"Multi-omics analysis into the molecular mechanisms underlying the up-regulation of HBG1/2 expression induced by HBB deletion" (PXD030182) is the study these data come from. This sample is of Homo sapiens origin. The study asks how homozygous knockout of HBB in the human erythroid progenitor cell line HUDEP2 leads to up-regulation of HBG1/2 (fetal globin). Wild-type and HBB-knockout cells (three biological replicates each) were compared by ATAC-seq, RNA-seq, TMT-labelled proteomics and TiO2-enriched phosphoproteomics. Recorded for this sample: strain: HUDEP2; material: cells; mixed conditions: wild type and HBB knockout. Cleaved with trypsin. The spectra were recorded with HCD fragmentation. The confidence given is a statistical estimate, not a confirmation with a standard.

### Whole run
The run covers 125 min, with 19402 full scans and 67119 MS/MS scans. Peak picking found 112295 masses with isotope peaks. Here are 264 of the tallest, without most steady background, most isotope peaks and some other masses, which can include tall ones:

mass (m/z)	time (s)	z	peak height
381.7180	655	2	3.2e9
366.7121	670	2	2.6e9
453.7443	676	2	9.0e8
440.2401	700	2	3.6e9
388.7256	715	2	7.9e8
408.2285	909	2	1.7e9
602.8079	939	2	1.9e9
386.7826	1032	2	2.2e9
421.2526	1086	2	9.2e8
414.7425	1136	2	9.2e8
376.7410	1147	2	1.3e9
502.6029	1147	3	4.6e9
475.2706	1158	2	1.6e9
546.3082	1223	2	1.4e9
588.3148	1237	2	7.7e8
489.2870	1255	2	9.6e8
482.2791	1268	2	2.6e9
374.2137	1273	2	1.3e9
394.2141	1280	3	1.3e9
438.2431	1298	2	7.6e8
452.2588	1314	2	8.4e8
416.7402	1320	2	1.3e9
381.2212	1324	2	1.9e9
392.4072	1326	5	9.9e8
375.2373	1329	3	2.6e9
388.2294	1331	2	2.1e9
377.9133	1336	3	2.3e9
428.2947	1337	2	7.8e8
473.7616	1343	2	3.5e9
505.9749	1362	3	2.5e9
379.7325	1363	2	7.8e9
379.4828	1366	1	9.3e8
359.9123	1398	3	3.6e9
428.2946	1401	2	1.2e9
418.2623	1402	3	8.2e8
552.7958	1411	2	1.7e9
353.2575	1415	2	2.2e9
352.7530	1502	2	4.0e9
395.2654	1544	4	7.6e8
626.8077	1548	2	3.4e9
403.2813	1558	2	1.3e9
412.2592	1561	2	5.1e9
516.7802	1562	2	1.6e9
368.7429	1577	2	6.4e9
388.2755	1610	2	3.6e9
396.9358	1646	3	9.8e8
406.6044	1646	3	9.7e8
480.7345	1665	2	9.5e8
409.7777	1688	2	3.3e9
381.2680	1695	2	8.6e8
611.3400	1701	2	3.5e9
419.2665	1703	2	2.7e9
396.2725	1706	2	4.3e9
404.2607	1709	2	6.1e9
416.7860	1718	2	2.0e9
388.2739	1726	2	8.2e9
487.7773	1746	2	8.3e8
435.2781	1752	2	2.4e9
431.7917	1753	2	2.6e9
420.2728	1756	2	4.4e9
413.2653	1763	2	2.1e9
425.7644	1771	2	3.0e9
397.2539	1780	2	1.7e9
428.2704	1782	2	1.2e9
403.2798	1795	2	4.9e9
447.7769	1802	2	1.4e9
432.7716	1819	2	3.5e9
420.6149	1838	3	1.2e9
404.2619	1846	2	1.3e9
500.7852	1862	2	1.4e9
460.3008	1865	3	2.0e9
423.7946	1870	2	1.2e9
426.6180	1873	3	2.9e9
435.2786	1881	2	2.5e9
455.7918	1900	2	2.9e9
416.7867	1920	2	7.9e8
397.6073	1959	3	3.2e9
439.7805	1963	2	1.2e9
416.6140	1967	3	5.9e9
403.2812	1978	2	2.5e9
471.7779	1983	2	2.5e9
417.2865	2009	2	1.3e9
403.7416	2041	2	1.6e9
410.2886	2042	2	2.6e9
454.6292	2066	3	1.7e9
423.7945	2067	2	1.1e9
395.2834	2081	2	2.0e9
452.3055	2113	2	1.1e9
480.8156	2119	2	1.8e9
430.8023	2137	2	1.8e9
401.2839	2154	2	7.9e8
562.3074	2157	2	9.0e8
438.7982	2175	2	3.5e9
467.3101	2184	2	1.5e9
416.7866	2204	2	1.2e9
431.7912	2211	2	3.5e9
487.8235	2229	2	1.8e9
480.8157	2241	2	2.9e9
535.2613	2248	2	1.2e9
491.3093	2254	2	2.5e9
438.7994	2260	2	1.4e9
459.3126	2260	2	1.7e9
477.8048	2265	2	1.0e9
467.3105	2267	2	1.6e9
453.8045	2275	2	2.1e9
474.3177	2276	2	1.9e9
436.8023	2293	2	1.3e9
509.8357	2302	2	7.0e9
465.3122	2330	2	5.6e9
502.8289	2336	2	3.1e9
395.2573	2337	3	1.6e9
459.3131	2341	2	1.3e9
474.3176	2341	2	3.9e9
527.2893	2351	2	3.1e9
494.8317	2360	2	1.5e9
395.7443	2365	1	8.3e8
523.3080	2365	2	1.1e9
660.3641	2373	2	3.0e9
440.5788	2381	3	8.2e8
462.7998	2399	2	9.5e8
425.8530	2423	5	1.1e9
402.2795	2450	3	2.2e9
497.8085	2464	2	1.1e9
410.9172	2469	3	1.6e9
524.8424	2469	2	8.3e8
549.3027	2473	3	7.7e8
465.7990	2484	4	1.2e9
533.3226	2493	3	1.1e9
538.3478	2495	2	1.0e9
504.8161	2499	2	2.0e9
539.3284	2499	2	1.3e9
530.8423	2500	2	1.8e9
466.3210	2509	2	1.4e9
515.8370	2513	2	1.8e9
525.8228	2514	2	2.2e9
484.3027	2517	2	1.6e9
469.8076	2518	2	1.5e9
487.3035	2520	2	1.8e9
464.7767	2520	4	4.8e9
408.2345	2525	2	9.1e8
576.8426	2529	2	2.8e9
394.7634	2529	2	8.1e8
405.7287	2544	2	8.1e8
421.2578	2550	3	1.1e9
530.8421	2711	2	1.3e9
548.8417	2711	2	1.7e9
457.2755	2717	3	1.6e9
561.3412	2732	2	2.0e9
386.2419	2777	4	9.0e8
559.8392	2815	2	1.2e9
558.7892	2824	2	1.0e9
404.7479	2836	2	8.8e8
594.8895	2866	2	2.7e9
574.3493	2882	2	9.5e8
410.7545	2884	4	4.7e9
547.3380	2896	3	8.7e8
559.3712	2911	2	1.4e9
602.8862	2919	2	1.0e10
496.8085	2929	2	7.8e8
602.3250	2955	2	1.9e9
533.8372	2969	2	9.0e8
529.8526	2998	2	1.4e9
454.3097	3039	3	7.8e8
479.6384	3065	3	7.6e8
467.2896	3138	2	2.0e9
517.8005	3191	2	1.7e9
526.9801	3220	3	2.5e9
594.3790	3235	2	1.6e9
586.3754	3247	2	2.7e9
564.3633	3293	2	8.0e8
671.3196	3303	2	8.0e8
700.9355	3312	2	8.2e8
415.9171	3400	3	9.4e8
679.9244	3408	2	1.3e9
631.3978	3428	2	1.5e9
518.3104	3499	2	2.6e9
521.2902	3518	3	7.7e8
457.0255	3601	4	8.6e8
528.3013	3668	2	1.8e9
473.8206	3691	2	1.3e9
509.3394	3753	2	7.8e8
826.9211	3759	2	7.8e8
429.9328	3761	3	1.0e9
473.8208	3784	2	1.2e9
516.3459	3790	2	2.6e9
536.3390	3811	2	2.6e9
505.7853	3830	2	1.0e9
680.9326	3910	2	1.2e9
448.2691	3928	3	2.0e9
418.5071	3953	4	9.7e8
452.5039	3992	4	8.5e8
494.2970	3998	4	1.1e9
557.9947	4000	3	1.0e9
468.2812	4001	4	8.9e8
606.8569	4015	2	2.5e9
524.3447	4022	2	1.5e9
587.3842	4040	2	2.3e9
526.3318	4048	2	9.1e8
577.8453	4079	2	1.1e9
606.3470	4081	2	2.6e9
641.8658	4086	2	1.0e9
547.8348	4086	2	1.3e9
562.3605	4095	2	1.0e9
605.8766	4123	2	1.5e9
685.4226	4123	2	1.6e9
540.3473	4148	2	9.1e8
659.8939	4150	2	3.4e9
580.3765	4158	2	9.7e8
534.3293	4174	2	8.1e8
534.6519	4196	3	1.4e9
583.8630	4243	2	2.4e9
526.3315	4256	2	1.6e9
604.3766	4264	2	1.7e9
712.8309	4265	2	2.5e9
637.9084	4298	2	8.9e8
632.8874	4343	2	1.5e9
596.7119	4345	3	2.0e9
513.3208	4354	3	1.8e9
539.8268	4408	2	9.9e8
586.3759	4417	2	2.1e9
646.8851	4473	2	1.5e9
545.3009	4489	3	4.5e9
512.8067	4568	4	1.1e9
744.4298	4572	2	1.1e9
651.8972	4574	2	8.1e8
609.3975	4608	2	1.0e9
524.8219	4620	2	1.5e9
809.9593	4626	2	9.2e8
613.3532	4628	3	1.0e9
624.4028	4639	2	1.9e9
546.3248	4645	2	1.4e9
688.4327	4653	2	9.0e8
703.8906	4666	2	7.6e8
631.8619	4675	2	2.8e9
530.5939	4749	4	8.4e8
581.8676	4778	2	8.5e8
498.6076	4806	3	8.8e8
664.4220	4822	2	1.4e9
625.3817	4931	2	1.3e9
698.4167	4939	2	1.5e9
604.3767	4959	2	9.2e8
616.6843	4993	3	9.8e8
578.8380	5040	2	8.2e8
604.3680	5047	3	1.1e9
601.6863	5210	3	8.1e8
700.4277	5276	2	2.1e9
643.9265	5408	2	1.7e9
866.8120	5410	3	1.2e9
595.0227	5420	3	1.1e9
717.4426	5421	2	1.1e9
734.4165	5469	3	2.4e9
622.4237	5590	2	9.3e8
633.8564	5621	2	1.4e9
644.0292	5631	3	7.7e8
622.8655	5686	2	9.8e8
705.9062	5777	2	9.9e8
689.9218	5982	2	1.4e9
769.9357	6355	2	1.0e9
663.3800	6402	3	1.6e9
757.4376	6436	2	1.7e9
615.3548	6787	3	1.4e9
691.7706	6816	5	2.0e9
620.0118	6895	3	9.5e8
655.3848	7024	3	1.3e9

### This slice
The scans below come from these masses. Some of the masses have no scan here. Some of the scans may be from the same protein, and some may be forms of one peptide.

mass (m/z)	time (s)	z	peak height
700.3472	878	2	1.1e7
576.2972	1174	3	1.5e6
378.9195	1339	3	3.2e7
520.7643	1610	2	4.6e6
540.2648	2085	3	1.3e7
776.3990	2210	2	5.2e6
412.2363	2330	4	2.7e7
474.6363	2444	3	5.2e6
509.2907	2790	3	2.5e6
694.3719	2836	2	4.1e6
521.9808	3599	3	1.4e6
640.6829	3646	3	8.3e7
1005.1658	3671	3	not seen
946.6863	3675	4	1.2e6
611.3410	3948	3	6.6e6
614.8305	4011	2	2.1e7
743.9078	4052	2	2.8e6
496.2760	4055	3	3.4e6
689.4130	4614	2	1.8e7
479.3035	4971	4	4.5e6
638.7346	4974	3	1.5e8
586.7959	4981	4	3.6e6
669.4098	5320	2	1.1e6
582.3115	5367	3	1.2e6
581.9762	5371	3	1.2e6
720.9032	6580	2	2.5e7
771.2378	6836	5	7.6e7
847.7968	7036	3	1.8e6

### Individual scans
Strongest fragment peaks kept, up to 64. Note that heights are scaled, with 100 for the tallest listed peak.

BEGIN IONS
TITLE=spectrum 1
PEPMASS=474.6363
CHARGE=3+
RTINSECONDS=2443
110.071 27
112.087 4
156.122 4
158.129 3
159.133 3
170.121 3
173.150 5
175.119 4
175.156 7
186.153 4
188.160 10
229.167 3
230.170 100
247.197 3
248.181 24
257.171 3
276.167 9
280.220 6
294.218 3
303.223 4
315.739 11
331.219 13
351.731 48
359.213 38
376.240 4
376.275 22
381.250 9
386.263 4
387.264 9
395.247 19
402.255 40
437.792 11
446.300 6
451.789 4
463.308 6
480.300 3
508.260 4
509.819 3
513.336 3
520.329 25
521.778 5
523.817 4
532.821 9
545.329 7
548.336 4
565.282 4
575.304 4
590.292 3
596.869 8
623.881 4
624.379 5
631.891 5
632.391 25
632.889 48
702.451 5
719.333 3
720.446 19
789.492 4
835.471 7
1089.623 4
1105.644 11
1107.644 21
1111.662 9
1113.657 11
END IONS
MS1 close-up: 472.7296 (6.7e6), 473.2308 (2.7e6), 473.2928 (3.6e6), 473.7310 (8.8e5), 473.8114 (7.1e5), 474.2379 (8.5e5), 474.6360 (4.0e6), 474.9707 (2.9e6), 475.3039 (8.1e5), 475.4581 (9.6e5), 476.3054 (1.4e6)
Possible sequences: {"(tmt)-K(tmt)DSLGSK(tmt)": 0.75, "(tmt)-K(tmt)DSIGSK(tmt)": 0.25}
The sequence fits with Ile and with Leu.
Assigned peaks (best match): intact tag 230.170; b1^2 294.218; b2^2 351.731; y1 376.275; b3^2 395.247; b4^2 451.789; y2 463.308; b5^2 480.300; y3 520.329; b6^2 523.817; b2 702.451; y5 720.446; b3 789.492; y6 835.471

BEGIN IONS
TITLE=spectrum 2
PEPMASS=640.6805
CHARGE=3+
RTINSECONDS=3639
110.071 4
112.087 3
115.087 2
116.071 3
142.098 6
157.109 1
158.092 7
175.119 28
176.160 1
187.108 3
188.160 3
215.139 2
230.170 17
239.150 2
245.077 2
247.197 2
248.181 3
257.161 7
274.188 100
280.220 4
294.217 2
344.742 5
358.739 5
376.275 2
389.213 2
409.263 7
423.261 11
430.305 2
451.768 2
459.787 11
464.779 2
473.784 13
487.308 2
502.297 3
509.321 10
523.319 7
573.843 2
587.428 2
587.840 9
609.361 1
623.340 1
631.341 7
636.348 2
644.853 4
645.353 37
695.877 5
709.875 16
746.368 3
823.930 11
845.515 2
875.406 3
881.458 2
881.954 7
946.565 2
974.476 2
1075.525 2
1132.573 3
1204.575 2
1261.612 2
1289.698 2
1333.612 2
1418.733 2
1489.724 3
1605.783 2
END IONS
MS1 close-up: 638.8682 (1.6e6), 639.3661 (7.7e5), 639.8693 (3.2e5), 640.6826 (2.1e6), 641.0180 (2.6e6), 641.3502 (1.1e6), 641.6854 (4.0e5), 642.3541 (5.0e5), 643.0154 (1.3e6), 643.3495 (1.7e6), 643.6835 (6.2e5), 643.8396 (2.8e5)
Possible sequences: {"(tmt)-K(tmt)EETVEDEIDVR": 0.99}
Assigned peaks: imm R-NH3 112.087; y1-H2O 157.109; y1-NH3 158.092; y1 175.119; intact tag 230.170; internal ED 245.077; y2-NH3 257.161; y2 274.188; b1^2 294.217; b2^2 358.739; y3 389.213; b3^2 423.261; b4-H2O^2 464.779; b4^2 473.784; y4 502.297; b5^2 523.319; b1 587.428; b6^2 587.840; y5 631.341; b7-H2O^2 636.348; b7^2 645.353; b8^2 709.875; y6 746.368; b10^2 823.930; b3 845.515; y7 875.406; b4 946.565; y8 974.476; y9 1075.525; y10 1204.575; b7 1289.698; y11 1333.612; b8 1418.733

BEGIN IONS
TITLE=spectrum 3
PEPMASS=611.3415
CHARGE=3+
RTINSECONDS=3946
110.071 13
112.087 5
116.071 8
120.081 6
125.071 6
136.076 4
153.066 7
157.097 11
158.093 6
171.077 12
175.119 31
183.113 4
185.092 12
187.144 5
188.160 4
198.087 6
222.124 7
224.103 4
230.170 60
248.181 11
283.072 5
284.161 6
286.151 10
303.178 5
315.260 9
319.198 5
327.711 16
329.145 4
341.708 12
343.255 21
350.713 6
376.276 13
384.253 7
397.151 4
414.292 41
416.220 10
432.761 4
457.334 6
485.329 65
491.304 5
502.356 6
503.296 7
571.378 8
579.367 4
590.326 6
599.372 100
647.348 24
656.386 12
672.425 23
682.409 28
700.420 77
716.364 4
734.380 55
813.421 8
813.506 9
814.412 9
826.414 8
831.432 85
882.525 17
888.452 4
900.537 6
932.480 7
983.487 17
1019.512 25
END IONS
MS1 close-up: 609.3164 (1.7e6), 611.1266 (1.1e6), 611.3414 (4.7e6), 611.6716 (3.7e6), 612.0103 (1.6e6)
Possible sequences: {"(tmt)-LAANTLSTPSGSSLQR": 0.99}
Assigned peaks: imm R-NH3 112.087; internal PS-CO 157.097; y1-NH3 158.093; y1 175.119; internal PS 185.092; intact tag 230.170; y2-NH3 286.151; y2 303.178; a1 315.260; internal PSGS 329.145; b1 343.255; b2 414.292; y8^2 416.220; a3 457.334; b3 485.329; y4 503.296; a4 571.378; y5 590.326; b4 599.372; y6 647.348; a5 672.425; b5-H2O 682.409; b5 700.420; y7-H2O 716.364; y7 734.380; y8-H2O 813.421; b6 813.506; y8-NH3 814.412; y8 831.432; b7-H2O 882.525; b7 900.537; y9 932.480; y10 1019.512

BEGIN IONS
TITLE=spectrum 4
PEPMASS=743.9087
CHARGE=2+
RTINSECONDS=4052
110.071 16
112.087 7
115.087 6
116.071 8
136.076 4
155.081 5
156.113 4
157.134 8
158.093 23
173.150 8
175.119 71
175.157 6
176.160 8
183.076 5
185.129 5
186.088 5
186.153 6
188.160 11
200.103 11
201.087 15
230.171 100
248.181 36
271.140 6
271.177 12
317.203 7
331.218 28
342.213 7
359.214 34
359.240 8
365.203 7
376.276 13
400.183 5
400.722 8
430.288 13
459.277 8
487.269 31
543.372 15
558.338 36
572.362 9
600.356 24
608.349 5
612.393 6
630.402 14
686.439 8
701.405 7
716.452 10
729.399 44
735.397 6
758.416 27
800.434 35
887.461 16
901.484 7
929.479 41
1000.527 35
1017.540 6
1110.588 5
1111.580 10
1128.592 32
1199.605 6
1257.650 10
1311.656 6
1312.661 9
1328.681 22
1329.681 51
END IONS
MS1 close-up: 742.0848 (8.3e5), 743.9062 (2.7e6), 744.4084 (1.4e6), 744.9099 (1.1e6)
Possible sequences: {"(tmt)-EQLEAEAQALR": 0.99}
Assigned peaks: imm R-NH3 112.087; internal AL-CO 157.134; y1-NH3 158.093; y1 175.119; internal EA-H2O 183.076; internal AL 185.129; internal AQ 200.103; internal EA 201.087; intact tag 230.171; internal AQA 271.140; y2-NH3 271.177; a1 331.218; y3-NH3 342.213; b1 359.214; y3 359.240; internal AEAQ 400.183; a2 459.277; b2 487.269; y5 558.338; a3 572.362; b3 600.356; a4 701.405; b4 729.399; p-NH3^2 735.397; y7 758.416; b5 800.434; y8 887.461; a6 901.484; b6 929.479; b7 1000.527; y10-H2O 1110.588; y10-NH3 1111.580; b9 1199.605

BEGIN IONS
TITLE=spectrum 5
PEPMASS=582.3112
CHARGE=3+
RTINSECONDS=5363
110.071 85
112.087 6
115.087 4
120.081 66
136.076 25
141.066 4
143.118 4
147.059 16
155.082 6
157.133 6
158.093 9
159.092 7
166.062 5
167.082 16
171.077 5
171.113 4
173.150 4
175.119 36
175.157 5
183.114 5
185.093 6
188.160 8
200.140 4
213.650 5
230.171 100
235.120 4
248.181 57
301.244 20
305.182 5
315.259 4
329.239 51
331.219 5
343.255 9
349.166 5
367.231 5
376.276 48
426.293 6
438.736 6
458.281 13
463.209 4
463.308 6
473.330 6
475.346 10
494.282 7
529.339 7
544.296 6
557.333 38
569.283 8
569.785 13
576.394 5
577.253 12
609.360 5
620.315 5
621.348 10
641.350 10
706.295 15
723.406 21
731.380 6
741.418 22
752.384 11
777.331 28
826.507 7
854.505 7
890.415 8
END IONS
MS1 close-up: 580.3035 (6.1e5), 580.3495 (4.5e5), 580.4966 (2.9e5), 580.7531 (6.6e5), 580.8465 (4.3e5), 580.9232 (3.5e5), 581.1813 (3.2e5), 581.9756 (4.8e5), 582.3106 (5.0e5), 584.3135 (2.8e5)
Possible sequences: {"[+229.1629]-VPMPSLIAENNC[+71.0371]R as its M+1 isotope": 0.90}
Assigned peaks: imm R-NH3 112.087; y1-NH3 158.093; y1 175.119; intact tag 230.171; a1 301.244; b1 329.239; y2 349.166; b2 426.293; y3 463.209; a3 529.339; b3 557.333; y4 577.253; y5 706.295; b5-H2O 723.406; b5 741.418; y6 777.331; a6 826.507; b6 854.505; y7 890.415

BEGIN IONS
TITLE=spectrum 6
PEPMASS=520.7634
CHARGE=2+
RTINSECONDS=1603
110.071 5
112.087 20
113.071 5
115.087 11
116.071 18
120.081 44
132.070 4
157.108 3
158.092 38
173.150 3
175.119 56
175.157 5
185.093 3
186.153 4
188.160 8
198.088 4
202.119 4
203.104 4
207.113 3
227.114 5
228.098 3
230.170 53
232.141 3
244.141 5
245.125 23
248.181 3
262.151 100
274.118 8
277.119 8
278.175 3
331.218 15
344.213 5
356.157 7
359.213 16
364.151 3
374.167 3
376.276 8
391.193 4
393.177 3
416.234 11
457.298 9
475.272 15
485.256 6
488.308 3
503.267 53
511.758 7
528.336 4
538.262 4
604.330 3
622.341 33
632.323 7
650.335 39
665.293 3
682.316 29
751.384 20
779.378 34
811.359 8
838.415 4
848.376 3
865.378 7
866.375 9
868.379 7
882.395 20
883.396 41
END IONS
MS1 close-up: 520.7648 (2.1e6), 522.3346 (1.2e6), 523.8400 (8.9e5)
Possible sequences: {"(tmt)-EGSFESR": 0.99}
Assigned peaks: imm R-NH3 112.087; imm F 120.081; y1-H2O 157.108; y1-NH3 158.092; y1 175.119; intact tag 230.170; y2-H2O 244.141; y2-NH3 245.125; y2 262.151; internal FE 277.119; a1 331.218; b1 359.213; internal SFE 364.151; y3-NH3 374.167; y3 391.193; b2 416.234; a3 475.272; b3-H2O 485.256; b3 503.267; p-H2O^2 511.758; y4 538.262; a4 622.341; b4-H2O 632.323; b4 650.335; y6-NH3 665.293; y6 682.316; a5 751.384; b5 779.378

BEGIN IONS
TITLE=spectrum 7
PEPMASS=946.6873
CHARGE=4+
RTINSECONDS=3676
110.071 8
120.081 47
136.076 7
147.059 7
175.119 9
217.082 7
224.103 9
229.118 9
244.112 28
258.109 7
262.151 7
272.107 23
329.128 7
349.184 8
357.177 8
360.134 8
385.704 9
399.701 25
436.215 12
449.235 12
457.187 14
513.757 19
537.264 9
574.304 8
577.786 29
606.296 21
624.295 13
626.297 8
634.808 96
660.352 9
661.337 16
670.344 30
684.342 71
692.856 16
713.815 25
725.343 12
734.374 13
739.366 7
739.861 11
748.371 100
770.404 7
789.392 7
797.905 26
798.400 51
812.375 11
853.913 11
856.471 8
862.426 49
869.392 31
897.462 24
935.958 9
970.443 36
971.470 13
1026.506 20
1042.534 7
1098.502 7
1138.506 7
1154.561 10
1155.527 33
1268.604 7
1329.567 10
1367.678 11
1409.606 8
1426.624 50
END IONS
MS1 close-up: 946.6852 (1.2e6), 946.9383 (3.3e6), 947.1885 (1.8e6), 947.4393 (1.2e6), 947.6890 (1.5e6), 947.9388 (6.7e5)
Possible sequences: {"[+229.1629]-SEQSHVEQGGVQVEFVGDSEPC[+71.0371]GQTGSTSTSSSR": 0.90}
Assigned peaks: imm H 110.071; imm F 120.081; y1 175.119; internal SE 217.082; internal VE 229.118; internal PC[+71.0371]-CO 244.112; internal EQ 258.109; y2 262.151; internal PC[+71.0371] 272.107; internal PC[+71.0371]G 329.128; y3 349.184; internal VEQ 357.177; internal C[+71.0371]GQ 360.134; b5^2 399.701; y4 436.215; b6^2 449.235; internal PC[+71.0371]GQ 457.187; b7^2 513.757; y5 537.264; b3 574.304; b8^2 577.786; b9^2 606.296; y6 624.295; b10-NH3^2 626.297; b10^2 634.808; b4 661.337; b11^2 684.342; y14^2 713.815; y7 725.343; b12-H2O^2 739.366; b12-NH3^2 739.861; b12^2 748.371; a5 770.404; b13-NH3^2 789.392; b13^2 797.905; b5 798.400; y8 812.375; b14-NH3^2 853.913; b14^2 862.426; y9 869.392; b6 897.462; b15^2 935.958; y10 970.443; b7 1026.506; y11 1098.502; y12-NH3 1138.506; b8 1154.561; y12 1155.527; b10 1268.604; y13 1329.567; b11 1367.678; y14-NH3 1409.606; y14 1426.624

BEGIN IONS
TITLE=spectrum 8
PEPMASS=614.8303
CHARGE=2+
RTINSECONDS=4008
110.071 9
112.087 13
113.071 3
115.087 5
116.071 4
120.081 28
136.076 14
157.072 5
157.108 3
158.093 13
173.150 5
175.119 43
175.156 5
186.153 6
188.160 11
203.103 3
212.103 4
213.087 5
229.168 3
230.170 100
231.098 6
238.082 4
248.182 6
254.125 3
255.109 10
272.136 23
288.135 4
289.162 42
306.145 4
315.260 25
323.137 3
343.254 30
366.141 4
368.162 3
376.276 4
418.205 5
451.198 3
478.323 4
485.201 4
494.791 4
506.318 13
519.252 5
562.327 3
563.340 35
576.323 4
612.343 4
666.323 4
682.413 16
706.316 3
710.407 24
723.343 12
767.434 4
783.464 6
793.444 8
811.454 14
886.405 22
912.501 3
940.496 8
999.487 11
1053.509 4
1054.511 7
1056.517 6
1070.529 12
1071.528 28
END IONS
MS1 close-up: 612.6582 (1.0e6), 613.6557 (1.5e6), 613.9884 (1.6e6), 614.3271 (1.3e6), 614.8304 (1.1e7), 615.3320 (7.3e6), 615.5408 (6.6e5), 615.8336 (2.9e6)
Possible sequences: {"(tmt)-LYGFTENR": 0.99}
Assigned peaks: imm R-NH3 112.087; imm F 120.081; imm Y 136.076; y1-H2O 157.108; y1-NH3 158.093; y1 175.119; internal TE-CO 203.103; internal TE-H2O 213.087; intact tag 230.170; internal TE 231.098; y2-NH3 272.136; internal GFT-H2O 288.135; y2 289.162; internal GFT 306.145; a1 315.260; b1 343.254; internal YGF 368.162; y3 418.205; a2 478.323; b2 506.318; y4 519.252; b3 563.340; y5 666.323; a4 682.413; y6-NH3 706.316; b4 710.407; y6 723.343; a5 783.464; b5-H2O 793.444; b5 811.454; y7 886.405; a6 912.501; b6 940.496

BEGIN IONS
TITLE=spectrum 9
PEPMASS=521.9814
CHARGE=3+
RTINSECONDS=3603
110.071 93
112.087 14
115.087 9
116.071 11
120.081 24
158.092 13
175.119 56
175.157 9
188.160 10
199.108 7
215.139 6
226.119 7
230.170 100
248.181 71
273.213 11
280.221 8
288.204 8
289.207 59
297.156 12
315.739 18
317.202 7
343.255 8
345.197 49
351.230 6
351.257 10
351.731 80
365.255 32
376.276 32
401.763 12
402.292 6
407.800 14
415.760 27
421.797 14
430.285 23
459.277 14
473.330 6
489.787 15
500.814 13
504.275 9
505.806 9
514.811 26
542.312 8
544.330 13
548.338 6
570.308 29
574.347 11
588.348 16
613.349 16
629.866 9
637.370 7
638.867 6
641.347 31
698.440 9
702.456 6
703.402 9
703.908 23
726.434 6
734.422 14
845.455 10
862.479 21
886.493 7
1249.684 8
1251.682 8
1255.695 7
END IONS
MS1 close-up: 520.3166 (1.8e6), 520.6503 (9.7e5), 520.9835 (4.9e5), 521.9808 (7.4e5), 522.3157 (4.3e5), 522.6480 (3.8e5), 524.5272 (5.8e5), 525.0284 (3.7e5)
Possible sequences: {"(tmt)-K(tmt)DQPTFTLR": 0.99}
Assigned peaks: imm R-NH3 112.087; imm F 120.081; y1-NH3 158.092; y1 175.119; intact tag 230.170; y2 288.204; b2^2 351.731; b3^2 415.760; b5-H2O^2 505.806; b5^2 514.811; b6^2 588.348; b7-H2O^2 629.866; y5 637.370; b7^2 638.867; b2 702.456; y6 734.422; y7-NH3 845.455; y7 862.479

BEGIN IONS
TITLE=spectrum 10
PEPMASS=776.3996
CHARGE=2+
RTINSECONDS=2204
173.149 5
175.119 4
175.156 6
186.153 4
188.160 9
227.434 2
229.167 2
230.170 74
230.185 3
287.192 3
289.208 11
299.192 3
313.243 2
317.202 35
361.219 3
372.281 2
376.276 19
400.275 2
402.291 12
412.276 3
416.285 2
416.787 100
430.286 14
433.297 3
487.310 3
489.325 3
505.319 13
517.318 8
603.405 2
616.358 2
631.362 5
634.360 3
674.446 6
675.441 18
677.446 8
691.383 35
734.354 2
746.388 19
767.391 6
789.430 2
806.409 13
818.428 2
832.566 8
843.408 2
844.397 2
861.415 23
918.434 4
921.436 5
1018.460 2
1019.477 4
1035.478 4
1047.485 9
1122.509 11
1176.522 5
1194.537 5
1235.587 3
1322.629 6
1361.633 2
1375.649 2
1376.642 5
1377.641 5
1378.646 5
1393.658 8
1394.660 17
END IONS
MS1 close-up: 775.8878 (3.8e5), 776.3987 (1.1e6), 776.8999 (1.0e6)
Possible sequences: {"(tmt)-SISNDDGEEK(tmt)": 0.99}
Assigned peaks: intact tag 230.170; a1 289.208; b1 317.202; y1 376.276; a2 402.291; b2-H2O 412.276; b2 430.286; y2-H2O 487.310; a3 489.325; y2 505.319; b3 517.318; b4 631.362; y3 634.360; y4 691.383; b5 746.388; p-H2O^2 767.391; y5 806.409; b6-H2O 843.408; b6 861.415; b7 918.434; y6 921.436; y7-NH3 1018.460; a8 1019.477; y7 1035.478; b8 1047.485; y8 1122.509; b9 1176.522; y9 1235.587

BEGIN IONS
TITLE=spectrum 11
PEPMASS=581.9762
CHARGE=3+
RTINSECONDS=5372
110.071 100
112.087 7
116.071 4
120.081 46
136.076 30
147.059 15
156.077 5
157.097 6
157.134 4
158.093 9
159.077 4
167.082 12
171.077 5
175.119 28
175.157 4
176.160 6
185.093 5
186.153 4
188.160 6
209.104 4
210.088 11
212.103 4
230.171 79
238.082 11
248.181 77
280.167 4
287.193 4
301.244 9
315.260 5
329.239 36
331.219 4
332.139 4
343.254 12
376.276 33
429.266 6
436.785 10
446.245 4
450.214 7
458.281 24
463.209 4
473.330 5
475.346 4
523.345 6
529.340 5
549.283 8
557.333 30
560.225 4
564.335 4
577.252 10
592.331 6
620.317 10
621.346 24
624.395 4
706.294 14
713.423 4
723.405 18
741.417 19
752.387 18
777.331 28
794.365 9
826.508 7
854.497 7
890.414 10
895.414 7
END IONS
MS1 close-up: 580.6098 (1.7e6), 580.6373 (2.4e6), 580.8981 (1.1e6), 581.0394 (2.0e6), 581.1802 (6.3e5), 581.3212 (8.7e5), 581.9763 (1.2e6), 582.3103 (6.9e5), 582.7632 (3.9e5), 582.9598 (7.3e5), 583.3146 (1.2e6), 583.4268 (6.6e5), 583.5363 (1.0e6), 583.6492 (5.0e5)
Possible sequences: {"[+229.1629]-VPMPSLIAENNC[+71.0371]R": 0.90}
Assigned peaks: imm R-NH3 112.087; y1-NH3 158.093; y1 175.119; intact tag 230.171; a1 301.244; b1 329.239; y2-NH3 332.139; y3 463.209; a3 529.340; b3 557.333; y4-NH3 560.225; y4 577.252; y5 706.294; a5 713.423; b5-H2O 723.405; b5 741.417; y6 777.331; a6 826.508; b6 854.497; y7 890.414

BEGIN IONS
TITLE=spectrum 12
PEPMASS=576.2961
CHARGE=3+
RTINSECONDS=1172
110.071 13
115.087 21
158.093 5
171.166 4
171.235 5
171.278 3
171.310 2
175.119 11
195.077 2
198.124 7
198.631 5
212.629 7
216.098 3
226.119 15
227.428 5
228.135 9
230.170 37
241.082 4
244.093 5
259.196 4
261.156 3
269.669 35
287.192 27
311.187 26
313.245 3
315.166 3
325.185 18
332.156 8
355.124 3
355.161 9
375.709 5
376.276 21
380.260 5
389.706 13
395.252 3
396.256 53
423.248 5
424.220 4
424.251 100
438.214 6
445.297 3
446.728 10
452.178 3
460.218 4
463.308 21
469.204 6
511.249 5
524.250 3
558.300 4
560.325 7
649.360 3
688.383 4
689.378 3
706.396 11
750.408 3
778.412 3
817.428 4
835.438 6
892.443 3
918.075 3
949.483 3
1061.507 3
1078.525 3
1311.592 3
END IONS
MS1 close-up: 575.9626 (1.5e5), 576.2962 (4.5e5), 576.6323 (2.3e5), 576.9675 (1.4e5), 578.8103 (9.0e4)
Possible sequences: {"(tmt)-GHPQENEENSK(tmt)": 0.99}
Assigned peaks: imm H 110.071; internal PQ-CO 198.124; b2^2 212.629; internal EN-CO 216.098; internal PQ 226.119; intact tag 230.170; internal EN 244.093; a1 259.196; b3^2 261.156; b1 287.192; b4^2 325.185; internal PQE 355.161; y1 376.276; b5^2 389.706; a2 396.256; b2 424.251; b6-NH3^2 438.214; y2-H2O 445.297; b6^2 446.728; y2 463.308; internal PQEN 469.204; b7^2 511.249; y3-NH3 560.325; b4 649.360; y4-H2O 688.383; y4 706.396; a5 750.408; b5 778.412; y5-H2O 817.428; y5 835.438; b6 892.443; y6 949.483; y7 1078.525

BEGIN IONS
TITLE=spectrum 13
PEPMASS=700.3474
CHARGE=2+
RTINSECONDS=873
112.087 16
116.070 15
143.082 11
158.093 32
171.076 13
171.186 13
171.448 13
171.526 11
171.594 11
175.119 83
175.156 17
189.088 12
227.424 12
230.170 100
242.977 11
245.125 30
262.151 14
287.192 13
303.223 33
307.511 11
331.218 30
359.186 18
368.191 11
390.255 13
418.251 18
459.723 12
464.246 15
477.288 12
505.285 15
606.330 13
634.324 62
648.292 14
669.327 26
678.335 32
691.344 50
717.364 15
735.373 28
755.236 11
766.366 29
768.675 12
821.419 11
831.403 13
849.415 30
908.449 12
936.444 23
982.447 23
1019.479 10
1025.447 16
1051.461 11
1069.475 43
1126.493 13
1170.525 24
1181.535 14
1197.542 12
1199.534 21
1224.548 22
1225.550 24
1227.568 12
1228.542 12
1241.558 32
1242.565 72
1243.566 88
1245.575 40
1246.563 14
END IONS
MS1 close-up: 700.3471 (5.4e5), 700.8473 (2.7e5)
Possible sequences: {"(tmt)-TSSETNSTTSR": 0.99}
Assigned peaks: imm R-NH3 112.087; y1-NH3 158.093; internal ST-H2O 171.076; y1 175.119; internal ST 189.088; intact tag 230.170; y2-NH3 245.125; y2 262.151; a1 303.223; b1 331.218; a2 390.255; b2 418.251; y4 464.246; a3 477.288; b3 505.285; a4 606.330; b4 634.324; y6-NH3 648.292; p-H2O^2 691.344; b5-H2O 717.364; b5 735.373; y7 766.366; a6 821.419; b6-H2O 831.403; b6 849.415; a7 908.449; b7 936.444; y9 982.447; b8-H2O 1019.479; y10-H2O 1051.461; y10 1069.475

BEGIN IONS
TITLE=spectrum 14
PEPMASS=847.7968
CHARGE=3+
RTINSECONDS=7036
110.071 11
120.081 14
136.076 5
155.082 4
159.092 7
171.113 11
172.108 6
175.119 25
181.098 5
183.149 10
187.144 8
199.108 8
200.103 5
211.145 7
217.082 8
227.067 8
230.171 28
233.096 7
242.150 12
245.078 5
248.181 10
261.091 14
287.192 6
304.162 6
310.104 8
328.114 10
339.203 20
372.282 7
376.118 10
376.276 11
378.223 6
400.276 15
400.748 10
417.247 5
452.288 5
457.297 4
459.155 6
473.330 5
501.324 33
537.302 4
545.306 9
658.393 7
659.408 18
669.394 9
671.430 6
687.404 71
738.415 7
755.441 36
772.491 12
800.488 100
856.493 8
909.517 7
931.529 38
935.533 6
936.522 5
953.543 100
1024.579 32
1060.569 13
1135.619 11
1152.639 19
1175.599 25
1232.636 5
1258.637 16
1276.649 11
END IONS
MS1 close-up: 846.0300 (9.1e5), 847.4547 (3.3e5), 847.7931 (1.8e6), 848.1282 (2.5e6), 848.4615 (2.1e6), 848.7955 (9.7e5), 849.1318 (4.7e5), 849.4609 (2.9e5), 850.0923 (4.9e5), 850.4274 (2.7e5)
Possible sequences: {"(tmt)-GLTWLMEDTLQAPTPLQIER": 0.90}
Assigned peaks: imm W 159.092; internal PT-CO 171.113; internal QA-CO 172.108; y1 175.119; internal PT-H2O 181.098; internal PL-CO 183.149; internal PT 199.108; internal QA 200.103; internal PL 211.145; internal DT 217.082; internal ED-H2O 227.067; intact tag 230.171; internal ME-CO 233.096; internal LQ 242.150; internal ED 245.078; internal ME 261.091; b1 287.192; y2 304.162; internal PLQ 339.203; a2 372.282; internal MED 376.118; y6^2 378.223; b2 400.276; y3 417.247; internal PLQI 452.288; a3 473.330; b3 501.324; internal PTPLQ 537.302; y4 545.306; y5 658.393; a4 659.408; b4-H2O 669.394; b4 687.404; y6-NH3 738.415; y6 755.441; a5 772.491; b5 800.488; y7 856.493; b6 931.529; y8-H2O 935.533; y8-NH3 936.522; y8 953.543; y9 1024.579; b7 1060.569; y10-NH3 1135.619; y10 1152.639; b8 1175.599; b9-H2O 1258.637; b9 1276.649

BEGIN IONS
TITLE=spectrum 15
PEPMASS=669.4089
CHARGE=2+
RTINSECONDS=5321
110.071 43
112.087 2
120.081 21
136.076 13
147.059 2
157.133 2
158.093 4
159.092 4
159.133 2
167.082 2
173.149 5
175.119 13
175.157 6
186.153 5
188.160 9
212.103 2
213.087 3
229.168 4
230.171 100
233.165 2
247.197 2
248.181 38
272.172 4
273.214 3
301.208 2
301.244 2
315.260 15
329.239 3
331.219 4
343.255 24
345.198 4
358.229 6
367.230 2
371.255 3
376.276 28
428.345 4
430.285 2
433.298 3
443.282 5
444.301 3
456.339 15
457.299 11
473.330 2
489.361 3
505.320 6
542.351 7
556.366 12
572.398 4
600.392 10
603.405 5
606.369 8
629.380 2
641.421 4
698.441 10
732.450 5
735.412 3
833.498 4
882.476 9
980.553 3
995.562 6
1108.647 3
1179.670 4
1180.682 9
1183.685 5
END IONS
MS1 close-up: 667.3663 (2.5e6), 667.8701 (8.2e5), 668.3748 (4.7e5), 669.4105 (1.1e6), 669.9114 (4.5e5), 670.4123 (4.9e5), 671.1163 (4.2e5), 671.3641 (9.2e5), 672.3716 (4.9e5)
Possible sequences: {"(tmt)-LLFETEK(tmt)": 0.99}
Assigned peaks: imm F 120.081; intact tag 230.171; a1 315.260; b1 343.255; y1 376.276; a2 428.345; b2 456.339; y2 505.320; b3 603.405; y3 606.369; b4 732.450; y4 735.412; b5 833.498; y5 882.476; y6 995.562

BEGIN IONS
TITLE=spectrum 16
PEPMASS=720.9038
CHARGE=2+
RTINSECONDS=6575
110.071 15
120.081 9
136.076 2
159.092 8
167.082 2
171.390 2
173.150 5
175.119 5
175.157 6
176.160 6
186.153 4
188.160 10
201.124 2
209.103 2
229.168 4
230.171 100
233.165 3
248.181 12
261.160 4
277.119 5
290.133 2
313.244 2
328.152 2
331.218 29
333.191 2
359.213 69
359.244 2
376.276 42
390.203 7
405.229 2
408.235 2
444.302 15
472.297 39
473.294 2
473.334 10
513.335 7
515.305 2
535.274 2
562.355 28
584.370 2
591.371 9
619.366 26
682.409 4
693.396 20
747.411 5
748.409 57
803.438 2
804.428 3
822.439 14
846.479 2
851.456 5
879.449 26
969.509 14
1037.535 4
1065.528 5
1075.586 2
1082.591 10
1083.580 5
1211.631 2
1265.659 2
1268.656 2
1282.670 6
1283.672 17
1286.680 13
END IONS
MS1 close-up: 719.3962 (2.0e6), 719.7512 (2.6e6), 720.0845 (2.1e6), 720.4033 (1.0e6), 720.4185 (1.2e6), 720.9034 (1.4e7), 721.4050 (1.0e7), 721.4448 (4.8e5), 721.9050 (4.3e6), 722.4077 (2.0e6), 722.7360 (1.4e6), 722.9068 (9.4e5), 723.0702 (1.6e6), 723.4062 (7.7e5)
Possible sequences: {"(tmt)-ELFEMWK(tmt)": 0.99}
Assigned peaks: imm F 120.081; imm W 159.092; intact tag 230.171; internal LF-CO 233.165; internal LF 261.160; internal FE 277.119; a1 331.218; b1 359.213; y1 376.276; internal LFE 390.203; a2 444.302; b2 472.297; y2 562.355; a3 591.371; b3 619.366; y3 693.396; b4 748.409; y4-H2O 804.428; y4 822.439; a5 851.456; b5 879.449; y5 969.509; a6 1037.535; b6 1065.528; y6 1082.591

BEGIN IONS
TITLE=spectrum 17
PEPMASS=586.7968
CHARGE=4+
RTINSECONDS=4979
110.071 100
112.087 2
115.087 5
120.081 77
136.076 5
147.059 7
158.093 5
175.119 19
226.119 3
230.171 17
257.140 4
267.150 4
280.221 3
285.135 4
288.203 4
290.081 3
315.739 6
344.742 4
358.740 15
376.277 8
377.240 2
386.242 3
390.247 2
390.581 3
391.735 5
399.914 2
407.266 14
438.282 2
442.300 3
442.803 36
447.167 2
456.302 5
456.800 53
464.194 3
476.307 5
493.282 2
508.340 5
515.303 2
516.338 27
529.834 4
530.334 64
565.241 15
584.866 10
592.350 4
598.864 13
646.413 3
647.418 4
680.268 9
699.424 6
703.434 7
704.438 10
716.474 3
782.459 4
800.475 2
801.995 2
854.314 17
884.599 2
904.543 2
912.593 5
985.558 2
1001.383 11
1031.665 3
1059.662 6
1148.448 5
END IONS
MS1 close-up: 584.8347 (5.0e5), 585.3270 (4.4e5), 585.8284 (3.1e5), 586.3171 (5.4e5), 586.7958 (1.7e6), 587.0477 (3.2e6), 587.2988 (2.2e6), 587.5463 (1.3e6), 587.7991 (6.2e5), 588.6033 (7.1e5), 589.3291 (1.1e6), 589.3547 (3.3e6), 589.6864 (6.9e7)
Possible sequences: {"[+229.1629]-K[+229.1629]EPVFHFFC[+71.0371]DTC[+71.0371]DR": 0.90}
Assigned peaks: imm H 110.071; imm R-NH3 112.087; imm F 120.081; y1-NH3 158.093; y1 175.119; intact tag 230.171; internal FH-CO 257.140; internal FH 285.135; internal C[+71.0371]D 290.081; b2^2 358.740; b3^2 407.266; y3-NH3 447.167; b4^2 456.800; y3 464.194; b5^2 530.334; y4 565.241; b6^2 598.864; y5 680.268; b2 716.474; y6 854.314; a4 884.599; b4 912.593; y7 1001.383; a5 1031.665; b5 1059.662; y8 1148.448

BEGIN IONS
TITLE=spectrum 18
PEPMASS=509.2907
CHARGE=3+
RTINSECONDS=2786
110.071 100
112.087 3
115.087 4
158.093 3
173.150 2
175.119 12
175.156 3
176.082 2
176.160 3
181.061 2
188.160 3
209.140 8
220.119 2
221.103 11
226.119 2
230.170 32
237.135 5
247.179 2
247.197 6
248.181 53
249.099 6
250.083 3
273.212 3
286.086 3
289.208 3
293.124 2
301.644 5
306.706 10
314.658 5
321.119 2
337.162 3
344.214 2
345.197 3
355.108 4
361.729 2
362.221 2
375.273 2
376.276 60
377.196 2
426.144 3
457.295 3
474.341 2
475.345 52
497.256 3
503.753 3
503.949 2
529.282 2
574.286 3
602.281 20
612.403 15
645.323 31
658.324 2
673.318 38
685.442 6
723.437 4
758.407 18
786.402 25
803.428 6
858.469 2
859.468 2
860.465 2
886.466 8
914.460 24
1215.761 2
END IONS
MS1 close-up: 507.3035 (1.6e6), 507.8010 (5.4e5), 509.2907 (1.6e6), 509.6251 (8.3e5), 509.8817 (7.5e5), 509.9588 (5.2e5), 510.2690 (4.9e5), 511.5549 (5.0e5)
Possible sequences: {"[+229.1629]-Q[-17.0265]C[+71.0371]SALQHVK[+229.1629]": 0.40}
Assigned peaks: imm H 110.071; internal HV-CO 209.140; intact tag 230.170; internal HV 237.135; y3^2 306.706; y4-NH3^2 362.221; y1 376.276; y2 475.345; a3 574.286; b3 602.281; y3 612.403; a4 645.323; b4 673.318; y4-NH3 723.437; a5 758.407; b5 786.402; a6 886.466; b6 914.460

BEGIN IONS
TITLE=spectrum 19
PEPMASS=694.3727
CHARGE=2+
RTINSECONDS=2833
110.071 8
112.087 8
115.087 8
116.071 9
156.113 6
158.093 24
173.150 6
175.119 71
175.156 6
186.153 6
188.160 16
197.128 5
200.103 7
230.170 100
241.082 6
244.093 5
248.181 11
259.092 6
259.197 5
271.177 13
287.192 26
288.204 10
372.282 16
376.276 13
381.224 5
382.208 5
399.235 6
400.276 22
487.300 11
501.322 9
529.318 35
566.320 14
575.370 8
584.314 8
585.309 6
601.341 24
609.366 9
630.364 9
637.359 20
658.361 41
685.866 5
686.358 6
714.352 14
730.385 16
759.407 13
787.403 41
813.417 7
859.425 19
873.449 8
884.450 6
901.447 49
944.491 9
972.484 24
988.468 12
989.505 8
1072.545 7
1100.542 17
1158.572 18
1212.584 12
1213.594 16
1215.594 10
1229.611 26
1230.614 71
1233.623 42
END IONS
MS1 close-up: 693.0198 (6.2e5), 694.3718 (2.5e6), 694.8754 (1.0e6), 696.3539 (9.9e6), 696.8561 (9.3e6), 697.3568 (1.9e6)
Possible sequences: {"(tmt)-GLEEENAQLR": 0.99}
Assigned peaks: imm R-NH3 112.087; y1-NH3 158.093; y1 175.119; internal AQ 200.103; intact tag 230.170; internal EE-H2O 241.082; internal EN 244.093; internal EE 259.092; a1 259.197; y2-NH3 271.177; b1 287.192; y2 288.204; a2 372.282; y3-NH3 399.235; b2 400.276; y4 487.300; a3 501.322; b3 529.318; y5-NH3 584.314; y5 601.341; a4 630.364; b4 658.361; p-NH3^2 685.866; y6 730.385; a5 759.407; b5 787.403; y7 859.425; a6 873.449; b6 901.447; a7 944.491; b7 972.484; y8 988.468; a8 1072.545; b8 1100.542

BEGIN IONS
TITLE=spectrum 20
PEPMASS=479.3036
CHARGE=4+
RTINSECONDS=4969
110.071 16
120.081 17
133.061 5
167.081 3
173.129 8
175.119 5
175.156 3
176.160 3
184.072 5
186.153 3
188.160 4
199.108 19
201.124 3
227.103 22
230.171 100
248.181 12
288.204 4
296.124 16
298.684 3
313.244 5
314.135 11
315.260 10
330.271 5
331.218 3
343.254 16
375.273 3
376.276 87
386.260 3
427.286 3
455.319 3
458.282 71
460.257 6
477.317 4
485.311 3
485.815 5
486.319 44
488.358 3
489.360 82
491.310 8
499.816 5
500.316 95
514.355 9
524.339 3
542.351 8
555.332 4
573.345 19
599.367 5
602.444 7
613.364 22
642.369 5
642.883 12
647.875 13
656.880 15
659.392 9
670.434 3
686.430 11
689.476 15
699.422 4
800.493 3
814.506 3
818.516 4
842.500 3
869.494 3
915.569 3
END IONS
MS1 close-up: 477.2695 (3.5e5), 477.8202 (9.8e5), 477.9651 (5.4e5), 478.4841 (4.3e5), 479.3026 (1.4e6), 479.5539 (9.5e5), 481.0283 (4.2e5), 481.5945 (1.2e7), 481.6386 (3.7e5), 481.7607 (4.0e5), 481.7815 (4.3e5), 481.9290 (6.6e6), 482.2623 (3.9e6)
Possible sequences: {"(tmt)-IDPSK(tmt)PESILK(tmt)": 0.99}
Assigned peaks: internal SI-CO 173.129; internal PE-CO 199.108; internal SI 201.124; internal PE 227.103; intact tag 230.171; internal PES-H2O 296.124; internal PES 314.135; a1 315.260; b1 343.254; y1 376.276; internal K(tmt)P 455.319; b2 458.282; y2 489.360; b5-H2O^2 491.310; b5^2 500.316; internal PSK(tmt)-H2O 524.339; internal PSK(tmt) 542.351; b3 555.332; y3 602.444; b7^2 613.364; b4 642.369; b8-H2O^2 647.875; b8^2 656.880; y4 689.476; y5 818.516; y6 915.569

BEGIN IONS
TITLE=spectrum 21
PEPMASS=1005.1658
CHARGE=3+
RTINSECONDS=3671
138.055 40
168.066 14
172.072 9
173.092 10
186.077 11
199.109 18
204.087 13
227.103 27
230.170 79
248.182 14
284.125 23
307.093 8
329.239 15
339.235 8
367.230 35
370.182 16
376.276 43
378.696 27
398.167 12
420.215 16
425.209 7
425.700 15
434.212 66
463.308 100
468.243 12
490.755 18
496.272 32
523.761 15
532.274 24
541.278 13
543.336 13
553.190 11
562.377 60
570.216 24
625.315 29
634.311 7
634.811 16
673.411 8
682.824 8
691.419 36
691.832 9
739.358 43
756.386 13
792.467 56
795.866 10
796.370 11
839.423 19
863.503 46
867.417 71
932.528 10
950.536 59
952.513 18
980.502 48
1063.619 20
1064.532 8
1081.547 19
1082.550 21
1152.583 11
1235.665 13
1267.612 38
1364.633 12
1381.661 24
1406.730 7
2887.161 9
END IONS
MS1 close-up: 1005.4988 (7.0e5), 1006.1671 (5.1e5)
Possible sequences: {"(tmt)-HEENQLTADNPEGNGDLSATEVSK(tmt)": 0.99}
Assigned peaks: internal GN 172.072; internal TA 173.092; internal PE-CO 199.109; internal PE 227.103; intact tag 230.170; internal PEG 284.125; a1 339.235; b1 367.230; b4^2 370.182; y1 376.276; internal ADNP 398.167; b5-H2O^2 425.209; b5-NH3^2 425.700; b5^2 434.212; y2 463.308; b6^2 490.755; b2 496.272; b7-H2O^2 532.274; b7^2 541.278; y3 562.377; internal PEGNGD 570.216; b3 625.315; b9^2 634.311; y4-H2O 673.411; b10-NH3^2 682.824; y4 691.419; b4 739.358; y5 792.467; b12-NH3^2 795.866; b12-NH3^2 13C 796.370; a5 839.423; y6 863.503; b5 867.417; y7-H2O 932.528; y7 950.536; b6 980.502; y8 1063.619; b7 1081.547; b7 13C 1082.550; b8 1152.583; y10 1235.665; b9 1267.612; b10-NH3 1364.633; b10 1381.661; y12 1406.730

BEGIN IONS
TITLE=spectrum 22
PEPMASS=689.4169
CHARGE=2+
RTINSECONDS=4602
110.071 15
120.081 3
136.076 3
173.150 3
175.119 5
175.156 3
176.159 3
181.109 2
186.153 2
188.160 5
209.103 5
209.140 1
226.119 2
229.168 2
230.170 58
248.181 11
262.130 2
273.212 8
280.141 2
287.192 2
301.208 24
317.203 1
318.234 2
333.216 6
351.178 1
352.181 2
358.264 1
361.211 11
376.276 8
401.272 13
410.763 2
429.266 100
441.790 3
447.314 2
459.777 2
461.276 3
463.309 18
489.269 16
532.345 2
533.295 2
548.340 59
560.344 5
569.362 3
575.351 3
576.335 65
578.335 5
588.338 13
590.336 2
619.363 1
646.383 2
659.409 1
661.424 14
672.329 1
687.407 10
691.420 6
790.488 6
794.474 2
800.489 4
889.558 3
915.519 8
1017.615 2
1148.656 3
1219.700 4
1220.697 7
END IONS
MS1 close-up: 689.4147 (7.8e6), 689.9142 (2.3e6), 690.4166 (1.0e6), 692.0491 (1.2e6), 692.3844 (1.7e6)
Possible sequences: {"(tmt)-MQVVLDSK(tmt)": 0.99}
Assigned peaks: intact tag 230.170; a1 333.216; y1-H2O 358.264; b1 361.211; y1 376.276; a2 461.276; y2 463.309; b2 489.269; a3 560.344; y3 578.335; b3 588.338; a4 659.409; b4 687.407; y4 691.420; y5 790.488; b5 800.489; y6 889.558; b6 915.519; y7 1017.615

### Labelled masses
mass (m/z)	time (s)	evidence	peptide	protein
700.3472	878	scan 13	(tmt)-TSSETNSTTSR	BOD1L1
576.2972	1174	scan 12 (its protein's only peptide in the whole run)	(tmt)-GHPQENEENSK(tmt)	CEP162 (rests on one peptide)
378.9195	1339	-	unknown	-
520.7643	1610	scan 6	(tmt)-EGSFESR	PLCG1
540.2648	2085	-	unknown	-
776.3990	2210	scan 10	(tmt)-SISNDDGEEK(tmt)	BOD1L1
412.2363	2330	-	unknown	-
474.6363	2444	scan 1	(tmt)-K(tmt)DSLGSK(tmt) (I or L uncertain)	BOD1L1 (or a close relative)
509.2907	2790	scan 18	[+229.1629]-Q[-17.0265]C[+71.0371]SALQHVK[+229.1629] (only a guess)	MORC3, if the peptide is right
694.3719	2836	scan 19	(tmt)-GLEEENAQLR	PBXIP1
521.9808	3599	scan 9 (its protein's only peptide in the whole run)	(tmt)-K(tmt)DQPTFTLR	AKIRIN1 (rests on one peptide)
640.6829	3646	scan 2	(tmt)-K(tmt)EETVEDEIDVR	MORC3
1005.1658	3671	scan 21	(tmt)-HEENQLTADNPEGNGDLSATEVSK(tmt)	BOD1L1
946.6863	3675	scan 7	[+229.1629]-SEQSHVEQGGVQVEFVGDSEPC[+71.0371]GQTGSTSTSSSR	MORC3
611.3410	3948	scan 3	(tmt)-LAANTLSTPSGSSLQR	BOD1L1
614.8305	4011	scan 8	(tmt)-LYGFTENR	MRPL44
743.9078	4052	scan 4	(tmt)-EQLEAEAQALR	PBXIP1
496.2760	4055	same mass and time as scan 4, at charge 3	(tmt)-EQLEAEAQALR	PBXIP1
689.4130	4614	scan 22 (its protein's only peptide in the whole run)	(tmt)-MQVVLDSK(tmt)	FIRRM (rests on one peptide)
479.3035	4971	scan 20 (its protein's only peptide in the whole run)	(tmt)-IDPSK(tmt)PESILK(tmt)	MESD (rests on one peptide)
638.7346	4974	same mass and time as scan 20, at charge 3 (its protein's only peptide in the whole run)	(tmt)-IDPSK(tmt)PESILK(tmt)	MESD (rests on one peptide)
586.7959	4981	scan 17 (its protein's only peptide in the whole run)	[+229.1629]-K[+229.1629]EPVFHFFC[+71.0371]DTC[+71.0371]DR	NUFIP1 (rests on one peptide)
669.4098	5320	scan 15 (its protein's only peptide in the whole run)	(tmt)-LLFETEK(tmt)	TGDS (rests on one peptide)
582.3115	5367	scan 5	[+229.1629]-VPMPSLIAENNC[+71.0371]R as its M+1 isotope	BOD1L1
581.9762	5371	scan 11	[+229.1629]-VPMPSLIAENNC[+71.0371]R	BOD1L1
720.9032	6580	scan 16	(tmt)-ELFEMWK(tmt)	MRPL44
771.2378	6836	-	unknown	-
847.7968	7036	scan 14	(tmt)-GLTWLMEDTLQAPTPLQIER	PLCG1

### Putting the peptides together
- Scans 1, 3, 5, 10, 11, 13 and 21: 6 peptides of Biorientation of chromosomes in cell division protein 1-like 1 (BOD1L1, Q8NFC6). These scans cover residues 852-858, 1089-1104, 2347-2370, 2373-2385, 2824-2834 and 2930-2939 of its 3051 residues. 1 of the peptides could also come from a close relative.
- Scans 2 and 7: 2 peptides of MORC family CW-type zinc finger protein 3 (MORC3, Q14149). These scans cover residues 598-631 and 651-662 of its 939 residues. Scan 18 may belong here too.
- Scans 4 and 19: 2 peptides of Pre-B-cell leukemia transcription factor-interacting protein 1 (PBXIP1, Q96AQ6). These scans cover residues 305-314 and 385-395 of its 731 residues.
- Scans 6 and 14: 2 peptides of 1-phosphatidylinositol 4,5-bisphosphate phosphodiesterase gamma-1 (PLCG1, P19174). These scans cover residues 136-155 and 1246-1252 of its 1290 residues.
- Scans 8 and 16: 2 peptides of Large ribosomal subunit protein mL44 (MRPL44, Q9H9J2). These scans cover residues 227-233 and 304-311 of its 332 residues.